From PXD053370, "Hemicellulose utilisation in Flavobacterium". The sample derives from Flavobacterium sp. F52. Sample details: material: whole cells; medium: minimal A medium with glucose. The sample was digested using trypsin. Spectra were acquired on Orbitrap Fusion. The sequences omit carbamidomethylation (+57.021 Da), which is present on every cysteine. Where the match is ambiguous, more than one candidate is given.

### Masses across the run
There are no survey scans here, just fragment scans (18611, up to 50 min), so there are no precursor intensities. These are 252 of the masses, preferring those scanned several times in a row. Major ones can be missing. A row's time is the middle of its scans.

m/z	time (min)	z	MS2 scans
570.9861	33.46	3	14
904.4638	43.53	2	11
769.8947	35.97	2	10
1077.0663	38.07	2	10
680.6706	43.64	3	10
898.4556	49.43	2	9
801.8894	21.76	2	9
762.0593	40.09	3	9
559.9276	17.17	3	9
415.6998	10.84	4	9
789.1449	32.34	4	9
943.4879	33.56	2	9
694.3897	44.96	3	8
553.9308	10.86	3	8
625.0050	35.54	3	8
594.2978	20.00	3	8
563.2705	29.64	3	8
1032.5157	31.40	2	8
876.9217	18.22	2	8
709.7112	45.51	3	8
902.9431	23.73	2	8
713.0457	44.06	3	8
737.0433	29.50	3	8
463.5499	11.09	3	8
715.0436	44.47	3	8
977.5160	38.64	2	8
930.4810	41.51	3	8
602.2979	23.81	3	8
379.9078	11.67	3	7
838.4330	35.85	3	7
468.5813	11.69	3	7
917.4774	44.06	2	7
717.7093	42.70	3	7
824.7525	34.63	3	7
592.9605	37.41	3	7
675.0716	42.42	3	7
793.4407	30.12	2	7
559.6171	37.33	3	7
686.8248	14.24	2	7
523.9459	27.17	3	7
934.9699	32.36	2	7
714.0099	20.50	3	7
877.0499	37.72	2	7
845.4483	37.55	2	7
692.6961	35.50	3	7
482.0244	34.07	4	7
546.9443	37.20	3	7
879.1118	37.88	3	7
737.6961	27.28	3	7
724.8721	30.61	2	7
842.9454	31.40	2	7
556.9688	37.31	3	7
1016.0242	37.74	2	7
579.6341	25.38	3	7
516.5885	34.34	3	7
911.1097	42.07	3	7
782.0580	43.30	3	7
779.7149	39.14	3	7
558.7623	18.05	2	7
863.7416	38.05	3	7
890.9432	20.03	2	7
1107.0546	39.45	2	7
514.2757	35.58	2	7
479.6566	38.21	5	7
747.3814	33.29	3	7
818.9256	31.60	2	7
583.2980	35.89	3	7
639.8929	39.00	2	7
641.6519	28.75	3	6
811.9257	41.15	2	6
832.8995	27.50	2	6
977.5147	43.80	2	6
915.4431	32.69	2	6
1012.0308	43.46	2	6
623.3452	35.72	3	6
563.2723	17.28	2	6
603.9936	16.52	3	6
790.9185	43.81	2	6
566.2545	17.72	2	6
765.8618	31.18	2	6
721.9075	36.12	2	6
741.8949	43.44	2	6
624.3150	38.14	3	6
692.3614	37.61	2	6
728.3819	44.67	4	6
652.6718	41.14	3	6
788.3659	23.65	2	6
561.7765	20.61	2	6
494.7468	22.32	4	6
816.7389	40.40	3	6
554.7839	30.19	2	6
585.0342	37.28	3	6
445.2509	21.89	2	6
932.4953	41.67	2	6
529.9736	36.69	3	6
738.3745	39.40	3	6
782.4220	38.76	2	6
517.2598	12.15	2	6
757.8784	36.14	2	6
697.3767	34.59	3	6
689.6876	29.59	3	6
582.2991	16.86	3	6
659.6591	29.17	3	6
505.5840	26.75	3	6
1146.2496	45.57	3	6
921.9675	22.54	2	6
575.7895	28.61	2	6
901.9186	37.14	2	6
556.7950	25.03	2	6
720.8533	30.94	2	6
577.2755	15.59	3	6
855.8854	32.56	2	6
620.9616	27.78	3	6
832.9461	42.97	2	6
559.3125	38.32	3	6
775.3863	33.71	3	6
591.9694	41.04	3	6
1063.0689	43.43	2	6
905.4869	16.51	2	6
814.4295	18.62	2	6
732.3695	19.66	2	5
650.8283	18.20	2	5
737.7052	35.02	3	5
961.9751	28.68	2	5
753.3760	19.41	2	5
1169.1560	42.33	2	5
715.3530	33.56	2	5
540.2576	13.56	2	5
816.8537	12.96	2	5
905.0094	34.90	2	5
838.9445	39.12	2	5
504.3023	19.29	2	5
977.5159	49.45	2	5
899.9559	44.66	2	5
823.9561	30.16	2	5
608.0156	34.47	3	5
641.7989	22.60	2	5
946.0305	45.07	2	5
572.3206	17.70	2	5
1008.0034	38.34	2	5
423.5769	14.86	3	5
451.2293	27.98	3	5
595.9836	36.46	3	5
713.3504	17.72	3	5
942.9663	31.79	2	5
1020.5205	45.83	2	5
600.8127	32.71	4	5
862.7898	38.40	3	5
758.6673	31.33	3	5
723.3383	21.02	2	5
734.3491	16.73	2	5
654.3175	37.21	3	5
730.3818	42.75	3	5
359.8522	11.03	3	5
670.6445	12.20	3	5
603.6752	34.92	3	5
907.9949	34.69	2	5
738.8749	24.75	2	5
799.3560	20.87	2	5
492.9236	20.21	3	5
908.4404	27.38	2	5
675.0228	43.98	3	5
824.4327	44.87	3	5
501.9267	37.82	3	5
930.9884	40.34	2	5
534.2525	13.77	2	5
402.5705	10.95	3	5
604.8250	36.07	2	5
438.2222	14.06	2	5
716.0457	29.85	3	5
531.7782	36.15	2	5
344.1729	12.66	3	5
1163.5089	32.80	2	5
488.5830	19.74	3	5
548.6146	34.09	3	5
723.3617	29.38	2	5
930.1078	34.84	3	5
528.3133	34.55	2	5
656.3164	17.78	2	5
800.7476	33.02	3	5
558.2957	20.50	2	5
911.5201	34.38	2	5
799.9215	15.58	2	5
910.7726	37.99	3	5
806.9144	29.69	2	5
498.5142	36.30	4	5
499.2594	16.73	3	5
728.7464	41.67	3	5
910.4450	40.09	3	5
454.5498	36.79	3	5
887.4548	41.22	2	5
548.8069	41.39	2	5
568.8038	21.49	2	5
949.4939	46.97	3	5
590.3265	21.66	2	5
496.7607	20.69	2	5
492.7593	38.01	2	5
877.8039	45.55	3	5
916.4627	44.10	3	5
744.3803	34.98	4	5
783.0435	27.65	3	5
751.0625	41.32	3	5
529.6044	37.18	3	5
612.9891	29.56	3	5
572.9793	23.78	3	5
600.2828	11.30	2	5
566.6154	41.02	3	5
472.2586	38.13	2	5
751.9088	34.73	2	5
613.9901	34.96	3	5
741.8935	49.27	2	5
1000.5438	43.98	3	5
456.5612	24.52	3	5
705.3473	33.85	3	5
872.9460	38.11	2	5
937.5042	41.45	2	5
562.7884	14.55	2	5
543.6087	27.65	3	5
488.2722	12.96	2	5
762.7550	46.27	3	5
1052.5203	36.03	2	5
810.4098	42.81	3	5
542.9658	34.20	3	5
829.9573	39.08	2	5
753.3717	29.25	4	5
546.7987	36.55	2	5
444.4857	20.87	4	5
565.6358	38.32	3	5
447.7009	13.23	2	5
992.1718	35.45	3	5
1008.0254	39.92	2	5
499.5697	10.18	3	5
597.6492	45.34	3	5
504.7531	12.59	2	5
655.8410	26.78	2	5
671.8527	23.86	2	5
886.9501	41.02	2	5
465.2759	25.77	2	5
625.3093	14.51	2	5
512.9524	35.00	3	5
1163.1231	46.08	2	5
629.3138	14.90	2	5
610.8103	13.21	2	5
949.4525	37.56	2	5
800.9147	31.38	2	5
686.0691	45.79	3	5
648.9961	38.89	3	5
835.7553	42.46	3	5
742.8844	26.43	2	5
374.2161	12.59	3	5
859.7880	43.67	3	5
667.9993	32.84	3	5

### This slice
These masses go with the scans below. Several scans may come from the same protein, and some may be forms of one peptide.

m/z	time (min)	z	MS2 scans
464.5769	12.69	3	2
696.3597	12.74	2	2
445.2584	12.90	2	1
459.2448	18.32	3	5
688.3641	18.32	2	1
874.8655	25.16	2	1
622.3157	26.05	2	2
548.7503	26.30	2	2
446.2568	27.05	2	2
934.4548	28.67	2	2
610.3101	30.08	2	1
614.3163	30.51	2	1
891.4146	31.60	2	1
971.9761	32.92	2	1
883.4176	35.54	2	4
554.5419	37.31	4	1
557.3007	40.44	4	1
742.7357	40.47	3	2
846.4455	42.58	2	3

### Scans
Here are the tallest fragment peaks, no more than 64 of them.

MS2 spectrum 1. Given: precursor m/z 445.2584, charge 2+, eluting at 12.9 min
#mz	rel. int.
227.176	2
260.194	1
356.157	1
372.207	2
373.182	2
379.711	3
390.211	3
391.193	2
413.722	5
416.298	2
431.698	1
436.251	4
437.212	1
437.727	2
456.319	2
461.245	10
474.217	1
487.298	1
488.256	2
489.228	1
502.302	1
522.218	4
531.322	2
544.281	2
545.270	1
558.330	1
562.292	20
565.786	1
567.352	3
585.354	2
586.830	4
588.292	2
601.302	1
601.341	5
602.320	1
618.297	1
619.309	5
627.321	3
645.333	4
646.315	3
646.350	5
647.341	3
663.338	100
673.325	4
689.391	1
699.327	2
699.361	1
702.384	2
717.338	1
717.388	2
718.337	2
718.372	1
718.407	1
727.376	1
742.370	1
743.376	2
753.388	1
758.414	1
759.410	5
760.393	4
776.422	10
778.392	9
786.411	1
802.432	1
Putative peptide: LITTAQSR
Confidence: 0.99
Source protein: Biotin carboxylase (NU08_1642, A0A444W0N0, Flavobacterium anhuiense)
Identified fragments: 663.338 y6 | 562.292 y5 | 461.245 y4 | 776.422 y7 | 645.333 y6-H2O | 436.251 precursor-H2O 2+ | 390.211 y3 | 646.315 y6-NH3 | 379.711 y7-H2O 2+ | 227.176 b2 | 544.281 y5-H2O | 373.182 y3-NH3 | 758.414 y7-H2O | 545.270 y5-NH3

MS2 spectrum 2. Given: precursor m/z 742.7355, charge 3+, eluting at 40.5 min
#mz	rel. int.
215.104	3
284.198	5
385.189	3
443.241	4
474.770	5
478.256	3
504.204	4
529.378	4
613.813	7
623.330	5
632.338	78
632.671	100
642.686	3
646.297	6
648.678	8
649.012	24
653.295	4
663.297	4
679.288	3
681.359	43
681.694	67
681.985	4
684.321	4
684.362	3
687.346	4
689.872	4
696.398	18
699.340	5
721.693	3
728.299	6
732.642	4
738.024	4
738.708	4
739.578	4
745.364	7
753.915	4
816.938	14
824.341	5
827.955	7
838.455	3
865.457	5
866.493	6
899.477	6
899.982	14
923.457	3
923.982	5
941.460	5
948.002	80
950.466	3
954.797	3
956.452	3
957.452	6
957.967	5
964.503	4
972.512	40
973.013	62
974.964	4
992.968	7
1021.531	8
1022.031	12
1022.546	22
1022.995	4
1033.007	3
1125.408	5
Putative peptide: AIFPGSFDPITLGHEDIIKR
Confidence: 0.90
Source protein: Phosphopantetheine adenylyltransferase (coaD, A0AAC9GG75, Flavobacterium anhuiense)
Identified fragments: 632.671 y17 3+ 13C | 948.002 y17 2+ | 632.338 y17 3+ | 681.694 y18 3+ 13C | 681.359 y18 3+ | 696.398 y12 2+ | 1022.031 y18 2+ 13C | 1021.531 y18 2+ | 899.477 y16 2+ | 753.915 y13 2+ | 529.378 y4

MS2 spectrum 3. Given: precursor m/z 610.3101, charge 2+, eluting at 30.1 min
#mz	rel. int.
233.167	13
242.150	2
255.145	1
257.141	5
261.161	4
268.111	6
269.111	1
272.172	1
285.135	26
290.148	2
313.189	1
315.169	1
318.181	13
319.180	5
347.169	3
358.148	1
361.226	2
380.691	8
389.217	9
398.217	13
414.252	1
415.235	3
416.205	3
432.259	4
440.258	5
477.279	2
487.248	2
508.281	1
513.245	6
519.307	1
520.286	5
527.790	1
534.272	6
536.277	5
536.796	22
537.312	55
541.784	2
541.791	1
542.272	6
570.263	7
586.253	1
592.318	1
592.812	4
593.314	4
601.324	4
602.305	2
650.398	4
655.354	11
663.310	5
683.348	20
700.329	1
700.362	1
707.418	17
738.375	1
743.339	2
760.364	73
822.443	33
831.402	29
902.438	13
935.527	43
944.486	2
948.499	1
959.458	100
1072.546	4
Putative peptide: FIGAAPEMIDR
Confidence: 0.99
Source protein: Biotin carboxylase (NU08_1642, A0A444W0N0, Flavobacterium anhuiense)
Identified fragments: 959.458 y9 | 760.364 y6 | 831.402 y7 | 233.167 a2 | 318.181 b3 | 902.438 y8 | 389.217 b4 | 380.691 y6 2+ | 534.272 y4 | 663.310 y5 | 1072.546 y10 | 261.161 b2 | 416.205 y7 2+ | 290.148 y2 | 743.339 y6-NH3 | 361.226 a4 | 242.150 int(IGA) | 313.189 int(IGAA) | 586.253 int(PEMID)
Likely also present: FHLDGIPPAPR (2+, m/z 610.33): 272.172 y2 | 285.135 b2 | 398.217 b3 | 513.245 b4 | 537.312 y5 | 570.263 b5 | 650.398 y6 | 683.348 b6 | 707.418 y7 | 822.443 y8 | 935.527 y9 | 948.499 b9

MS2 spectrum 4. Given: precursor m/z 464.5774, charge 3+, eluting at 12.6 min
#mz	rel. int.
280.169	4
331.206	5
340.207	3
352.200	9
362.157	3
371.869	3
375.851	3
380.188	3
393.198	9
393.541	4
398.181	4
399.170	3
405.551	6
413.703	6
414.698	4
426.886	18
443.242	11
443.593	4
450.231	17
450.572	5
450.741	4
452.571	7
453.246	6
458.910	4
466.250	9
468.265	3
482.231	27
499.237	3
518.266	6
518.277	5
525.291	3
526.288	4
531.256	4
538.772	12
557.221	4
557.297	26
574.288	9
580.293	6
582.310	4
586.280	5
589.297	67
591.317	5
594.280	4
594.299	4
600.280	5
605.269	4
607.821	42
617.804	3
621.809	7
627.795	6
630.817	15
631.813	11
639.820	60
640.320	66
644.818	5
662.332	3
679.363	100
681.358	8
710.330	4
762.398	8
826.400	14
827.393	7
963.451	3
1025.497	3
Putative peptide: ITTLHM(ox)PGGHGVR
Confidence: 0.99
Source protein: Biotin carboxylase (NU08_1642, A0A444W0N0, Flavobacterium anhuiense)
Identified fragments: 679.363 y7 | 589.297 y11 2+ | 640.320 y12 2+ 13C | 639.820 y12 2+ | 607.821 y12-CH4SO 2+ | 482.231 y9 2+ | 557.297 y11-CH4SO 2+ | 426.886 y12 3+ | 450.231 y9-CH4SO 2+ | 630.817 y12-H2O 2+ | 826.400 y8 | 538.772 y10 2+ | 443.242 precursor-CH4SO 3+ | 352.200 int(TLH) | 393.198 y11 3+ | 762.398 y8-CH4SO | 453.246 int(TTLH) | 413.703 y8 2+ | 580.293 y11-H2O 2+ | 331.206 y3 | 458.910 precursor-NH3 3+ | 531.256 b10 2+ | 582.310 y6 | 525.291 y5 | 963.451 y9 | 468.265 y4 | 662.332 y7-NH3

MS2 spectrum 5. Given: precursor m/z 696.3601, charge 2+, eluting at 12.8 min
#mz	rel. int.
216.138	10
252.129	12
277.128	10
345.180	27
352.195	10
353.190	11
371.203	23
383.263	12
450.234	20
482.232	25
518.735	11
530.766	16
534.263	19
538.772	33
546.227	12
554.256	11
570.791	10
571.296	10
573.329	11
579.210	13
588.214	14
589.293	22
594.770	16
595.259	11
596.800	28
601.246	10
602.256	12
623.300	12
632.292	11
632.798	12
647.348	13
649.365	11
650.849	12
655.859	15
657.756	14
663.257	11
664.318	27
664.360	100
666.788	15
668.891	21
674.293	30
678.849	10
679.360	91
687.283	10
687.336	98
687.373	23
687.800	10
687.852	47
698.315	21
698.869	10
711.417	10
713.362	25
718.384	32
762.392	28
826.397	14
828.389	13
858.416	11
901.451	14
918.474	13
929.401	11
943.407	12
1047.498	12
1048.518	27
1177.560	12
The same neutral mass as scan 4, in a different charge state and at about the same time. Recurring here: that scan's y7, y8, y9 2+, y10 2+ and y11 2+.
Putative peptide: ITTLHM(ox)PGGHGVR
Confidence: 0.90
Source protein: Biotin carboxylase (NU08_1642, A0A444W0N0, Flavobacterium anhuiense)
Identified fragments: 664.360 precursor-CH4SO 2+ | 679.360 y7 | 687.852 precursor-NH3 2+ | 538.772 y10 2+ | 762.392 y8-CH4SO | 482.232 y9 2+ | 713.362 b6 | 589.293 y11 2+ | 450.234 y9-CH4SO 2+ | 826.397 y8 | 649.365 b6-CH4SO | 352.195 int(TLH)

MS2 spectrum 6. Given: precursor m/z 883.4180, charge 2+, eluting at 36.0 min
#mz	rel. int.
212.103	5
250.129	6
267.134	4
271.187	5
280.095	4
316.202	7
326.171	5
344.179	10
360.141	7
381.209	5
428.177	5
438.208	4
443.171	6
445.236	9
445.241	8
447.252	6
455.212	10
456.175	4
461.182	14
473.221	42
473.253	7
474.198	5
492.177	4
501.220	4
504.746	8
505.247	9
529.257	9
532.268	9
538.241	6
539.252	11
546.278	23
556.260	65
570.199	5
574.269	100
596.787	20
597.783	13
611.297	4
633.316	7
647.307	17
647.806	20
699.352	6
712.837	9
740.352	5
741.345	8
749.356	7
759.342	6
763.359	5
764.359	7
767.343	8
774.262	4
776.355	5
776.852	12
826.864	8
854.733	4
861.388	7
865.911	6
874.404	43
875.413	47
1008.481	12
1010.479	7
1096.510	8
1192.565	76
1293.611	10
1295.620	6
Putative peptide: LTEETPSPFMTDELR
Confidence: 0.99
Source protein: Biotin carboxylase (NU08_1642, A0A444W0N0, Flavobacterium anhuiense)
Identified fragments: 574.269 b5 | 1192.565 y10 | 556.260 b5-H2O | 874.404 precursor-H2O 2+ | 473.221 b4 | 546.278 a5 | 647.806 y11 2+ 13C | 596.787 y10 2+ | 647.307 y11 2+ | 1008.481 y8 | 539.252 y9-H2O 2+ | 344.179 b3 | 455.212 b4-H2O | 1293.611 y11 | 505.247 y8 2+ 13C | 532.268 y4 | 767.343 y13-H2O 2+ | 826.864 y14 2+ | 504.746 y8 2+ | 633.316 y5 | 764.359 y6 | 360.141 int(TEE) | 776.355 y13 2+ | 740.352 b7-H2O | 326.171 b3-H2O

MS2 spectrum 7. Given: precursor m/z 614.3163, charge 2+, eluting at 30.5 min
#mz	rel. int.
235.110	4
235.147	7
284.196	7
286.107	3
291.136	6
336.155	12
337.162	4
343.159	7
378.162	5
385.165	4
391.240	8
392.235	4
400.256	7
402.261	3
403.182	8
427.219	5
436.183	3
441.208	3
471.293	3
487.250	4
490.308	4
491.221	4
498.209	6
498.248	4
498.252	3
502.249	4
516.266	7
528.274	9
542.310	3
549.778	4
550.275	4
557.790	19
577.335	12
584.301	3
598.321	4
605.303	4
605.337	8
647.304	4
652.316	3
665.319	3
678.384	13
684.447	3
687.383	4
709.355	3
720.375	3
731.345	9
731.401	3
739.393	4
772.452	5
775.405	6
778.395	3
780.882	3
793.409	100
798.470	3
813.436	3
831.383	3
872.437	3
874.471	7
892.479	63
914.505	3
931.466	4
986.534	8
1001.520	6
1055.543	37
Putative peptide: TAYVDTSVLMK
Confidence: 0.99
Source protein: Outer membrane protein (NU08_0593, A0A444W1T4, Flavobacterium anhuiense)
Identified fragments: 793.409 y7 | 892.479 y8 | 1055.543 y9 | 678.384 y6 | 336.155 b3 | 577.335 y5 | 528.274 y9 2+ | 391.240 y3 | 403.182 int(VDTS) | 874.471 y8-H2O | 775.405 y7-H2O | 378.162 int(YVD) | 490.308 y4

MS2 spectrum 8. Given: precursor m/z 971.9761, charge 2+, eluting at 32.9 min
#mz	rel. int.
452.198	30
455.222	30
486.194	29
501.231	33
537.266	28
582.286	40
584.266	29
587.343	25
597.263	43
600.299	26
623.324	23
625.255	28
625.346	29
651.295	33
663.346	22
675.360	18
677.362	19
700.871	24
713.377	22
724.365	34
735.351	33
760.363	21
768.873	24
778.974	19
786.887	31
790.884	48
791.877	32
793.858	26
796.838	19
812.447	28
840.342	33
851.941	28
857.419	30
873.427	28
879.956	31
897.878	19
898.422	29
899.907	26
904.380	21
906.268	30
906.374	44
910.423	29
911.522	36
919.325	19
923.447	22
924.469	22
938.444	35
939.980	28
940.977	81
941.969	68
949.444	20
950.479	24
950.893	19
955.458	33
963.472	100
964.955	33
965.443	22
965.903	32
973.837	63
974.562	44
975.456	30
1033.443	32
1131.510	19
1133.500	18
Putative peptide: DLGNTVIVVEHDEDIM(ox)K
Confidence: 0.90
Source protein: UvrABC system protein A (SAMN02927916_1489, A0ABY0LIG4, Flavobacterium anhuiense)
Identified fragments: 963.472 precursor-NH3 2+ | 582.286 b6-H2O | 911.522 b9 | 651.295 y5 | 501.231 b5 | 812.447 b8 | 939.980 precursor-CH4SO 2+ | 600.299 b6 | 768.873 b14 2+ | 713.377 b7 | 760.363 b14-NH3 2+ | 1131.510 y9

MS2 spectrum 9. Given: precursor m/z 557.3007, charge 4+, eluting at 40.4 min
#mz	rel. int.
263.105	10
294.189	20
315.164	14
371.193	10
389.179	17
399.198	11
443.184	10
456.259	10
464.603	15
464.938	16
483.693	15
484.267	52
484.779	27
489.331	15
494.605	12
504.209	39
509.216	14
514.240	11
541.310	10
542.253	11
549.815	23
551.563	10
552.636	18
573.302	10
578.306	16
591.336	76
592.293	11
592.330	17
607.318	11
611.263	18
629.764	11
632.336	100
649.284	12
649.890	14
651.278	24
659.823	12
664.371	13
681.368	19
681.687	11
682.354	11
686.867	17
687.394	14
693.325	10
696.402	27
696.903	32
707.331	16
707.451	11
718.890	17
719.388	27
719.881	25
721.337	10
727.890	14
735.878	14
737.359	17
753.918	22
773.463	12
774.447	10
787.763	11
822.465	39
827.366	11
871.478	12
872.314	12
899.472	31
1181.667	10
The same neutral mass as scan 2, at another charge and at about the same time. Shared peaks include that scan's y12 2+, y13 2+, y16 2+, y17 3+ and y18 3+.
Putative peptide: AIFPGSFDPITLGHEDIIKR
Confidence: 0.90
Source protein: Phosphopantetheine adenylyltransferase (coaD, A0AAC9GG75, Flavobacterium anhuiense)
Identified fragments: 632.336 y17 3+ | 591.336 y10 2+ | 484.267 y8 2+ | 504.209 int(PGSFD) | 696.903 y12 2+ 13C | 899.472 y16 2+ | 696.402 y12 2+ | 753.918 y13 2+ | 681.368 y18 3+ | 389.179 int(FPGS) | 464.938 y12 3+ 13C | 464.603 y12 3+ | 687.394 y12-H2O 2+ | 773.463 y6 | 573.302 b6 | 1181.667 y10

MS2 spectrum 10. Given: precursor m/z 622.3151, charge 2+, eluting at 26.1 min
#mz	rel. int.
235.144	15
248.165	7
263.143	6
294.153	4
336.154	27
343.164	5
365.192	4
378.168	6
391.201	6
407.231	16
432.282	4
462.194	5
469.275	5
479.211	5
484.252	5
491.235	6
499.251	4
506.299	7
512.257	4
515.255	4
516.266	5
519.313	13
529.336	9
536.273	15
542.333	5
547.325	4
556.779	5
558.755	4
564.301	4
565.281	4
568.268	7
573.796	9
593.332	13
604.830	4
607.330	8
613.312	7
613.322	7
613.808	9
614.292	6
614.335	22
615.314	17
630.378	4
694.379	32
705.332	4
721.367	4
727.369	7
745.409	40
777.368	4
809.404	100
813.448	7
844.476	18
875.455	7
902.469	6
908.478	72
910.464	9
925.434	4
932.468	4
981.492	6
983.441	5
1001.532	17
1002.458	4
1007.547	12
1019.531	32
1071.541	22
Compared with scan 7, the neutral mass is about 16.00 Da heavier. The peaks in common include scan 7's b3. Moved by the same mass: scan 7's y3 to 407.231, y4 to 506.299, y5 to 593.332, y6 to 694.379, y7 to 809.404.
Putative peptide: TAYVDTSVLM(ox)K
Confidence: 0.99
Source protein: Outer membrane protein (NU08_0593, A0A444W1T4, Flavobacterium anhuiense)
Identified fragments: 809.404 y7 | 908.478 y8 | 745.409 y7-CH4SO | 694.379 y6 | 336.154 b3 | 1071.541 y9 | 844.476 y8-CH4SO | 407.231 y3 | 536.273 y9 2+ | 593.332 y5 | 613.808 precursor-NH3 2+ | 529.336 y5-CH4SO | 506.299 y4 | 613.312 precursor-H2O 2+ | 378.168 int(YVD) | 479.211 int(YVDT) | 294.153 y2 | 932.468 b9-H2O | 630.378 y6-CH4SO

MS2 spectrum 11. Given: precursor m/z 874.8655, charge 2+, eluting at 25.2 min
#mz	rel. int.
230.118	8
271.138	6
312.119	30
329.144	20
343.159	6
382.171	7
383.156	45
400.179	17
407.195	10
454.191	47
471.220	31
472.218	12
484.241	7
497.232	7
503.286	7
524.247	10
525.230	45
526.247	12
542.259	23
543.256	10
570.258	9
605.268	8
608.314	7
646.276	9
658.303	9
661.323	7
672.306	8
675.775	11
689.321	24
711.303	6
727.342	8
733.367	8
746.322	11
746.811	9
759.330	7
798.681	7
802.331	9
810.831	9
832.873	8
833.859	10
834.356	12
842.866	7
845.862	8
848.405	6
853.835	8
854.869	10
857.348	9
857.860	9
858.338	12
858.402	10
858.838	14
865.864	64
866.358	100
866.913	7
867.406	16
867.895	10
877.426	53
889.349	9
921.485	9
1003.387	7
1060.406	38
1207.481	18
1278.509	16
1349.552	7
Putative peptide: QEAAAAFGNDGM(ox)YMEK
Confidence: 0.98
Source protein: Biotin carboxylase (NU08_1642, A0A444W0N0, Flavobacterium anhuiense)
Identified fragments: 866.358 precursor-NH3 2+ | 865.864 precursor-H2O 2+ | 454.191 b5-NH3 | 383.156 b4-NH3 | 525.230 b6-NH3 | 1060.406 y9 | 471.220 b5 | 312.119 b3-NH3 | 689.321 b7 | 542.259 b6 | 329.144 b3 | 1207.481 y10 | 400.179 b4 | 1278.509 y11 | 746.322 y14 2+ | 407.195 y3 | 524.247 b6-H2O | 570.258 y4 | 810.831 y15 2+ | 889.349 y7 | 802.331 y15-NH3 2+ | 672.306 b7-NH3 | 230.118 a2 | 382.171 b4-H2O | 1349.552 y12 | 1003.387 y8 | 842.866 precursor-CH4SO 2+ | 343.159 int(EAAA)

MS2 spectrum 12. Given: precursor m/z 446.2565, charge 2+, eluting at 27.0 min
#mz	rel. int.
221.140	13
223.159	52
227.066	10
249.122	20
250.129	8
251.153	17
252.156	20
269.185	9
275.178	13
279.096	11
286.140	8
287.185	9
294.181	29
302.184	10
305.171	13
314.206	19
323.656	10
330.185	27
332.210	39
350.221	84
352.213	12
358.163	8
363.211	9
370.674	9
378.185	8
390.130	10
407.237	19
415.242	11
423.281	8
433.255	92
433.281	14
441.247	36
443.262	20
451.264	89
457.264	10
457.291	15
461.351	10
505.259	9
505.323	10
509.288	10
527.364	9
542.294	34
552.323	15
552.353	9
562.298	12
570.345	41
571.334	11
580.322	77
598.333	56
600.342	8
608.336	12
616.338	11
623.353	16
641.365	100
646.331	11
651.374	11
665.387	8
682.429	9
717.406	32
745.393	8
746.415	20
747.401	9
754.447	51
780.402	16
Putative peptide: HLVTFFK
Confidence: 0.99
Source protein: UvrABC system protein A (SAMN02927916_1489, A0ABY0LIG4, Flavobacterium anhuiense)
Identified fragments: 641.365 y5 | 433.255 b4-H2O | 451.264 b4 | 350.221 b3 | 580.322 b5-H2O | 598.333 b5 | 223.159 a2 | 754.447 y6 | 332.210 b3-H2O | 441.247 y3 | 542.294 y4 | 717.406 a6 | 294.181 y2 | 249.122 int(TF) | 314.206 int(LVT) | 251.153 b2 | 623.353 y5-H2O | 745.393 b6

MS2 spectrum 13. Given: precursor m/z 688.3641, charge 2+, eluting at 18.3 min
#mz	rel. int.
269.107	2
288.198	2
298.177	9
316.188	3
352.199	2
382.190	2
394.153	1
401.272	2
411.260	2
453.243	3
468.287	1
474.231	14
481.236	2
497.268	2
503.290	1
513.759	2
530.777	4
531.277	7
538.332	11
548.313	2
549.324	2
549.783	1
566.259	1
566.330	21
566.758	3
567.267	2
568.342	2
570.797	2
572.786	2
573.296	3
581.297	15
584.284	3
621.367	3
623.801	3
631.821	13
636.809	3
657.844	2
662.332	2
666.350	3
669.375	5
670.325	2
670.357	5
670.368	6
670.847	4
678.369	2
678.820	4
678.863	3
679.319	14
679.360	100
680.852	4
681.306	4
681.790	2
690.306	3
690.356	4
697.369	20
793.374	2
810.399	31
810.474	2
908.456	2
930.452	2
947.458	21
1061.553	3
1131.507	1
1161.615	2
Relative to scan 5, the neutral mass is about 15.99 Da lighter. Recurring here: scan 5's y7. Shifted by that mass, divided by the ion's charge: scan 5's b6 to 697.369, y8 to 810.399, y9 2+ to 474.231, y10 2+ to 530.777, y11 2+ to 581.297.
Putative peptide: ITTLHMPGGHGVR
Confidence: 0.99
Source protein: Biotin carboxylase (NU08_1642, A0A444W0N0, Flavobacterium anhuiense)
Identified fragments: 679.360 y7 | 810.399 y8 | 566.330 b5 | 947.458 y9 | 697.369 b6 | 581.297 y11 2+ | 474.231 y9 2+ | 631.821 y12 2+ | 538.332 a5 | 298.177 b3-H2O | 669.375 a6 | 530.777 y10 2+ | 316.188 b3 | 453.243 int(TTLH) | 382.190 int(LHM) | 411.260 b4-H2O | 352.199 int(TLH) | 548.313 b5-H2O | 662.332 y7-NH3 | 572.786 y11-NH3 2+ | 269.107 int(HM) | 908.456 b9 | 793.374 y8-NH3

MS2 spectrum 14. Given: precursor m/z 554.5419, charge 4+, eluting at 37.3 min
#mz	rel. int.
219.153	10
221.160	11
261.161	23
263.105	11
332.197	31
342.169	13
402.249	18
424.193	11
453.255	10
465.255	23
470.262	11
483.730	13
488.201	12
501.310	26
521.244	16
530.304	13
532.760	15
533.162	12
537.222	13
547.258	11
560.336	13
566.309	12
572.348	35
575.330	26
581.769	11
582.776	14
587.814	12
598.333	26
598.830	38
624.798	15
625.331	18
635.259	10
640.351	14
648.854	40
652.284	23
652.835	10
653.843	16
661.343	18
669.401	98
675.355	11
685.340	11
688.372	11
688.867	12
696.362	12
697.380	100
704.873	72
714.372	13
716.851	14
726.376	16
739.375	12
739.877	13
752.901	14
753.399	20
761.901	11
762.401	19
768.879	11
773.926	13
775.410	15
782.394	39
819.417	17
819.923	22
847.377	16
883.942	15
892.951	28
Putative peptide: ALFVFDEPTTGLHFHDIKK
Confidence: 0.90
Source protein: UvrABC system protein A (SAMN02927916_1489, A0ABY0LIG4, Flavobacterium anhuiense)
Identified fragments: 697.380 y12 2+ | 648.854 y11 2+ | 332.197 b3 | 892.951 y15 2+ | 598.333 y10 2+ | 465.255 y12 3+ | 819.923 y14 2+ 13C | 753.399 y13-NH3 2+ | 762.401 y13 2+ 13C | 819.417 y14 2+ | 883.942 y15-H2O 2+ | 752.901 y13-H2O 2+ | 537.222 int(HFHD) | 688.867 y12-NH3 2+ | 688.372 y12-H2O 2+ | 470.262 int(PTTGL) | 761.901 y13 2+ | 675.355 b6-H2O

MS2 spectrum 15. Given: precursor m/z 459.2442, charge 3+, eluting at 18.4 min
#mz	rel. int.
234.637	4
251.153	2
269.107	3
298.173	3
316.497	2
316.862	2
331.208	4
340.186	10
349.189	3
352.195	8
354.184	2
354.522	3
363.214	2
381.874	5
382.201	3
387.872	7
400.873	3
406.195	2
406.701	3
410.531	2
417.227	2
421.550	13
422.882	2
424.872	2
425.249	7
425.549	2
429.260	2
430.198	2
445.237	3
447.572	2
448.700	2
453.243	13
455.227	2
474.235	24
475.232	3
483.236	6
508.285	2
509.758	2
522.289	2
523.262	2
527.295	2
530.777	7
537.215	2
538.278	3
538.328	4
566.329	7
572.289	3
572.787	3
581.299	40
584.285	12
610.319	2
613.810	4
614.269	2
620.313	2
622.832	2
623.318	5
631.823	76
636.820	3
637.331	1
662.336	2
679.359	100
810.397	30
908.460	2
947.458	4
Same neutral mass as scan 13, at another charge and at about the same time. The peaks in common include scan 13's b9, y7, y8, y9, y9 2+, y10 2+, y11 2+ and y12 2+.
Putative peptide: ITTLHMPGGHGVR
Confidence: 0.99
Source protein: Biotin carboxylase (NU08_1642, A0A444W0N0, Flavobacterium anhuiense)
Identified fragments: 679.359 y7 | 631.823 y12 2+ | 581.299 y11 2+ | 810.397 y8 | 474.235 y9 2+ | 453.243 precursor-H2O 3+ | 421.550 y12 3+ | 340.186 y7 2+ | 352.195 int(TLH) | 387.872 y11 3+ | 530.777 y10 2+ | 566.329 b5 | 483.236 int(TLHM) | 623.318 y12-NH3 2+ | 331.208 y3 | 947.458 y9 | 234.637 y4 2+ | 269.107 int(HM) | 298.173 b3-H2O | 572.787 y11-NH3 2+ | 572.289 y11-H2O 2+ | 349.189 b6 2+ | 662.336 y7-NH3 | 417.227 b8-H2O 2+ | 523.262 b10 2+ | 908.460 b9 | 354.184 y10 3+

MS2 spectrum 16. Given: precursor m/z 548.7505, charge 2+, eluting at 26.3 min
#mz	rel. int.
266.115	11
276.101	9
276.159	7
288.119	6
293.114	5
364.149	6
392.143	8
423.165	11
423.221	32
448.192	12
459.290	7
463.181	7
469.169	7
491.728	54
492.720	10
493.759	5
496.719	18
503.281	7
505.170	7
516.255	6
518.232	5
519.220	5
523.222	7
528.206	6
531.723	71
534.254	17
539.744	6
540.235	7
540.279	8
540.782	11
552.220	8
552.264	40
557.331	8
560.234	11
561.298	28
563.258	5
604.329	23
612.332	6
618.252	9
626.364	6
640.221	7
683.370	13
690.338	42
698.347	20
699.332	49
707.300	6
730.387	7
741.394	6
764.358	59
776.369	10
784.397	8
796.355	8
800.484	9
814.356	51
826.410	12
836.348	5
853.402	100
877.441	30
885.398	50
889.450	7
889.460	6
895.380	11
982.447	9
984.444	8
Putative peptide: NPADFEFEK
Confidence: 0.99
Source protein: Phosphopantetheine adenylyltransferase (coaD, A0AAC9GG75, Flavobacterium anhuiense)
Identified fragments: 491.728 y8 2+ | 814.356 y6 | 885.398 y7 | 699.332 y5 | 552.264 y4 | 423.221 y3 | 534.254 y4-H2O | 560.234 int(PADFE) | 266.115 b3-NH3 | 982.447 y8 | 392.143 int(DFE) | 796.355 y6-H2O | 540.235 precursor-NH3 2+ | 463.181 int(ADFE) | 528.206 b5-NH3 | 707.300 int(PADFEF) | 539.744 precursor-H2O 2+
Likely also present: AFICTQDLK (2+, m/z 548.28): 503.281 y4 | 604.329 y5 | 764.358 y6 | 877.441 y7

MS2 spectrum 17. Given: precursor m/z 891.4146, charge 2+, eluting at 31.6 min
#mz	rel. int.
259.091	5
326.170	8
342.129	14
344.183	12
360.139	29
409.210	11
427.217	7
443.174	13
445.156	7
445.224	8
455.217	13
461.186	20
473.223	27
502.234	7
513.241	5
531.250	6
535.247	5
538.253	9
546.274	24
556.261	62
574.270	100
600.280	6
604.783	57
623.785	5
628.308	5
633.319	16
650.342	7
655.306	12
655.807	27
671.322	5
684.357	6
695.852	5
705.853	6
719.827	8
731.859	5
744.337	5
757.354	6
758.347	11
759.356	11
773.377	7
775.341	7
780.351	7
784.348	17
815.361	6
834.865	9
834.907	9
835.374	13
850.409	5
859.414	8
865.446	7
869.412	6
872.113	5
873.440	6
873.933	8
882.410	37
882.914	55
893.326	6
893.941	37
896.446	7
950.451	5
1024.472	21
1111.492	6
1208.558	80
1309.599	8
Compared with scan 6, this peptide measures about 15.99 Da heavier. Shared peaks include scan 6's b3, b4, b5 and y5. Shifted by that mass, divided by the ion's charge: scan 6's y6 to 780.351, y8 to 1024.472, y10 to 1208.558, y10 2+ to 604.783, y11 to 1309.599.
Putative peptide: LTEETPSPFM(ox)TDELR
Confidence: 0.99
Source protein: Biotin carboxylase (NU08_1642, A0A444W0N0, Flavobacterium anhuiense)
Identified fragments: 574.270 b5 | 1208.558 y10 | 556.261 y9 2+ | 604.783 y10 2+ | 882.914 precursor-H2O 2+ 13C | 882.410 precursor-H2O 2+ | 360.139 int(TEE) | 473.223 b4 | 546.274 a5 | 1024.472 y8 | 461.186 int(TEET) | 784.348 y13 2+ | 633.319 y5 | 342.129 int(TEE-H2O) | 835.374 y14 2+ 13C | 455.217 b4-H2O | 655.306 y11 2+ | 344.183 b3 | 758.347 b7 | 834.865 y14 2+ | 859.414 precursor-CH4SO 2+ | 719.827 y12 2+ | 1309.599 y11 | 326.170 b3-H2O | 445.224 a4 | 775.341 y13-H2O 2+ | 780.351 y6 | 259.091 int(EE) | 671.322 b6

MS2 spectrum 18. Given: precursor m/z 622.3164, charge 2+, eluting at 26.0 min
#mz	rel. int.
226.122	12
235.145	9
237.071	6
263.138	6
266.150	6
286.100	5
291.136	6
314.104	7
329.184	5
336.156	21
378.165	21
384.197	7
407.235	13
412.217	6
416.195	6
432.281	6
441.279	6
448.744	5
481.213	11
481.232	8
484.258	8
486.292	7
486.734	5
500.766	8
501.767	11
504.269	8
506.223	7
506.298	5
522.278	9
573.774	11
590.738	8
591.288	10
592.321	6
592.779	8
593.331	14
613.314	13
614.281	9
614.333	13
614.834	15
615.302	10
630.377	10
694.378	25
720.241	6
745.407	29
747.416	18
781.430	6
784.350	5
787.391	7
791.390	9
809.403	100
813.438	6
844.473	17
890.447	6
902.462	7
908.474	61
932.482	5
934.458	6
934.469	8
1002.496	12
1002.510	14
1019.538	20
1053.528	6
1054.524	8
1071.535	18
The same precursor as scan 10 and at about the same time. The peaks in common include that scan's b3, y3, y4, y5, y6, y7, y8 and y9.
Putative peptide: TAYVDTSVLM(ox)K
Confidence: 0.99
Source protein: Outer membrane protein (NU08_0593, A0A444W1T4, Flavobacterium anhuiense)
Identified fragments: 809.403 y7 | 908.474 y8 | 745.407 y7-CH4SO | 694.378 y6 | 378.165 int(YVD) | 336.156 b3 | 1071.535 y9 | 844.473 y8-CH4SO | 593.331 y5 | 407.235 y3 | 613.314 precursor-H2O 2+ | 630.377 y6-CH4SO | 791.390 y7-H2O | 1053.528 y9-H2O | 506.298 y4

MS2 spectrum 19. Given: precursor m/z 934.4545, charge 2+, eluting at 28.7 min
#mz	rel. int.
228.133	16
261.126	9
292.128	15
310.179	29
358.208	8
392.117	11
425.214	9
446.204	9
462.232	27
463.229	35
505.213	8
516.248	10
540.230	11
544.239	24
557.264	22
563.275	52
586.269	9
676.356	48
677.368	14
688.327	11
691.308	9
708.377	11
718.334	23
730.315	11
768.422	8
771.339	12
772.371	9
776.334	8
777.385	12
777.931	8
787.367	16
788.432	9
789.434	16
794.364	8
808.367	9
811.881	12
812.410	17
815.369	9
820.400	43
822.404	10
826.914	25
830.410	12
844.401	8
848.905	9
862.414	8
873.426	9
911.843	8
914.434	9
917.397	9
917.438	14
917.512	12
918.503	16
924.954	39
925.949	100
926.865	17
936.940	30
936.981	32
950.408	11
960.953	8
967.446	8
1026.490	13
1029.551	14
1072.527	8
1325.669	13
Putative peptide: NISQNTEYQILTSNDK
Confidence: 0.90
Source protein: Glutamyl-tRNA synthetase (SAMN02927916_0907, A0ABY0LCB3, Flavobacterium anhuiense)
Identified fragments: 925.949 precursor-NH3 2+ | 557.264 b5 | 918.503 y8 | 228.133 b2 | 787.367 b7 | 777.385 y13 2+ | 811.881 y14-H2O 2+ | 950.408 b8 | 425.214 b4-H2O

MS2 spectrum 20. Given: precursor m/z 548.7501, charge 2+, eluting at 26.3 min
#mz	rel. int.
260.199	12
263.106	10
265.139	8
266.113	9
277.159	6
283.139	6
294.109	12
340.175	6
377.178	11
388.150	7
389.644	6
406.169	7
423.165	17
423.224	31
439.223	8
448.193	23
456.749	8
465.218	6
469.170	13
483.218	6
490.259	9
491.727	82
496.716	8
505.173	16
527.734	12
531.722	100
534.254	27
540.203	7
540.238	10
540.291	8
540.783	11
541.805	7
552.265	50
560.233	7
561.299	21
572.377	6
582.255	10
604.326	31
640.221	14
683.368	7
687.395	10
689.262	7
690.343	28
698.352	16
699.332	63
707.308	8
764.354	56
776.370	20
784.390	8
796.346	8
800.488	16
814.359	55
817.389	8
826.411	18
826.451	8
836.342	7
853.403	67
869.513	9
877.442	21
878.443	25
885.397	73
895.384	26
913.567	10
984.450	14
Same precursor as scan 16 and at about the same time. Recurring here: that scan's y3, y4, y5, y6, y7 and y8 2+.
Putative peptide: NPADFEFEK
Confidence: 0.99
Source protein: Phosphopantetheine adenylyltransferase (coaD, A0AAC9GG75, Flavobacterium anhuiense)
Identified fragments: 491.727 y8 2+ | 885.397 y7 | 699.332 y5 | 814.359 y6 | 552.265 y4 | 423.224 y3 | 534.254 y4-H2O | 540.238 precursor-NH3 2+ | 266.113 b3-NH3 | 796.346 y6-H2O | 560.233 int(PADFE) | 283.139 b3 | 483.218 y8-NH3 2+
Likely also present: LMYEALDSR (2+, m/z 549.27): 377.178 y3 | 490.259 y4 | 561.299 y5 | 690.343 y6 | 853.403 y7

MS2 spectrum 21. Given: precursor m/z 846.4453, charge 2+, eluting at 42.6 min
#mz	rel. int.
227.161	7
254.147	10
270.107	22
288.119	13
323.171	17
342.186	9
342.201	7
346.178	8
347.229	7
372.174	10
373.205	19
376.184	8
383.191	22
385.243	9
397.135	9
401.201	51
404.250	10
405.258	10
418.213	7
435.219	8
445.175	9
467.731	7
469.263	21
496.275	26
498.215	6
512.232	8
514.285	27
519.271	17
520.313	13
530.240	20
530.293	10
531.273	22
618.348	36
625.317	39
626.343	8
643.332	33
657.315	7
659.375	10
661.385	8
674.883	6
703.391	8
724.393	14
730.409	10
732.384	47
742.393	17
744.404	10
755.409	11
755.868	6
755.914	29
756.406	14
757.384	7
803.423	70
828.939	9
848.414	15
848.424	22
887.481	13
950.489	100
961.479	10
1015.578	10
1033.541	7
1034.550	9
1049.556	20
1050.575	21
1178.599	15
Putative peptide: ESALLEVFADVNGVTK
Confidence: 0.99
Identified fragments: 950.489 y9 | 803.423 y8 | 401.201 b4 | 732.384 y7 | 625.317 b6-H2O | 643.332 b6 | 514.285 b5 | 496.275 b5-H2O | 383.191 b4-H2O | 270.107 b3-H2O | 1049.556 y10 | 373.205 a4 | 742.393 b7 | 1178.599 y11 | 288.119 b3 | 404.250 y4 | 385.243 int(SALL) | 376.184 int(EVF) | 342.201 int(LEV) | 347.229 y3

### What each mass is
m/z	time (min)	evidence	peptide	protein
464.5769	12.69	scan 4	ITTLHM(ox)PGGHGVR	Biotin carboxylase (A0A444W0N0)
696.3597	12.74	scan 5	ITTLHM(ox)PGGHGVR	Biotin carboxylase (A0A444W0N0)
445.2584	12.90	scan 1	LITTAQSR	Biotin carboxylase (A0A444W0N0)
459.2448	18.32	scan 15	ITTLHMPGGHGVR	Biotin carboxylase (A0A444W0N0)
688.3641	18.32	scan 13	ITTLHMPGGHGVR	Biotin carboxylase (A0A444W0N0)
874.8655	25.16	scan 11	QEAAAAFGNDGM(ox)YMEK	Biotin carboxylase (A0A444W0N0)
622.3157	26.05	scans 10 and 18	TAYVDTSVLM(ox)K	Outer membrane protein (A0A444W1T4)
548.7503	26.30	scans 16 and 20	NPADFEFEK	coaD
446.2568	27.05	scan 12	HLVTFFK	UvrABC system protein A (A0ABY0LIG4)
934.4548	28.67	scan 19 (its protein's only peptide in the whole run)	NISQNTEYQILTSNDK	Glutamyl-tRNA synthetase (A0ABY0LCB3) (rests on one peptide)
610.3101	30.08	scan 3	FIGAAPEMIDR	Biotin carboxylase (A0A444W0N0)
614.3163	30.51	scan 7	TAYVDTSVLMK	Outer membrane protein (A0A444W1T4)
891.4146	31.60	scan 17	LTEETPSPFM(ox)TDELR	Biotin carboxylase (A0A444W0N0)
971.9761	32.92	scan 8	DLGNTVIVVEHDEDIM(ox)K	UvrABC system protein A (A0ABY0LIG4)
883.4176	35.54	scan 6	LTEETPSPFMTDELR	Biotin carboxylase (A0A444W0N0)
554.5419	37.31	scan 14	ALFVFDEPTTGLHFHDIKK	UvrABC system protein A (A0ABY0LIG4)
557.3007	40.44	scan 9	AIFPGSFDPITLGHEDIIKR	coaD
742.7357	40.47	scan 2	AIFPGSFDPITLGHEDIIKR	coaD
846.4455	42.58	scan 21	ESALLEVFADVNGVTK	-

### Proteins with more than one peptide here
- Scans 1, 3, 4, 5, 6, 11, 13, 15 and 17: 5 peptides of Biotin carboxylase (NU08_1642, A0A444W0N0, Flavobacterium anhuiense). These scans cover residues 102-112, 186-201, 238-252, 353-365 and 387-394 of its 448 residues.
- Scans 2, 9, 16 and 20: 2 peptides of Phosphopantetheine adenylyltransferase (coaD, A0AAC9GG75, Flavobacterium anhuiense). These scans cover residues 4-23 and 91-99 of its 152 residues.
- Scans 8, 12 and 14: 3 peptides of UvrABC system protein A (SAMN02927916_1489, A0ABY0LIG4, Flavobacterium anhuiense). These scans cover residues 429-435, 527-543 and 843-861 of its 931 residues.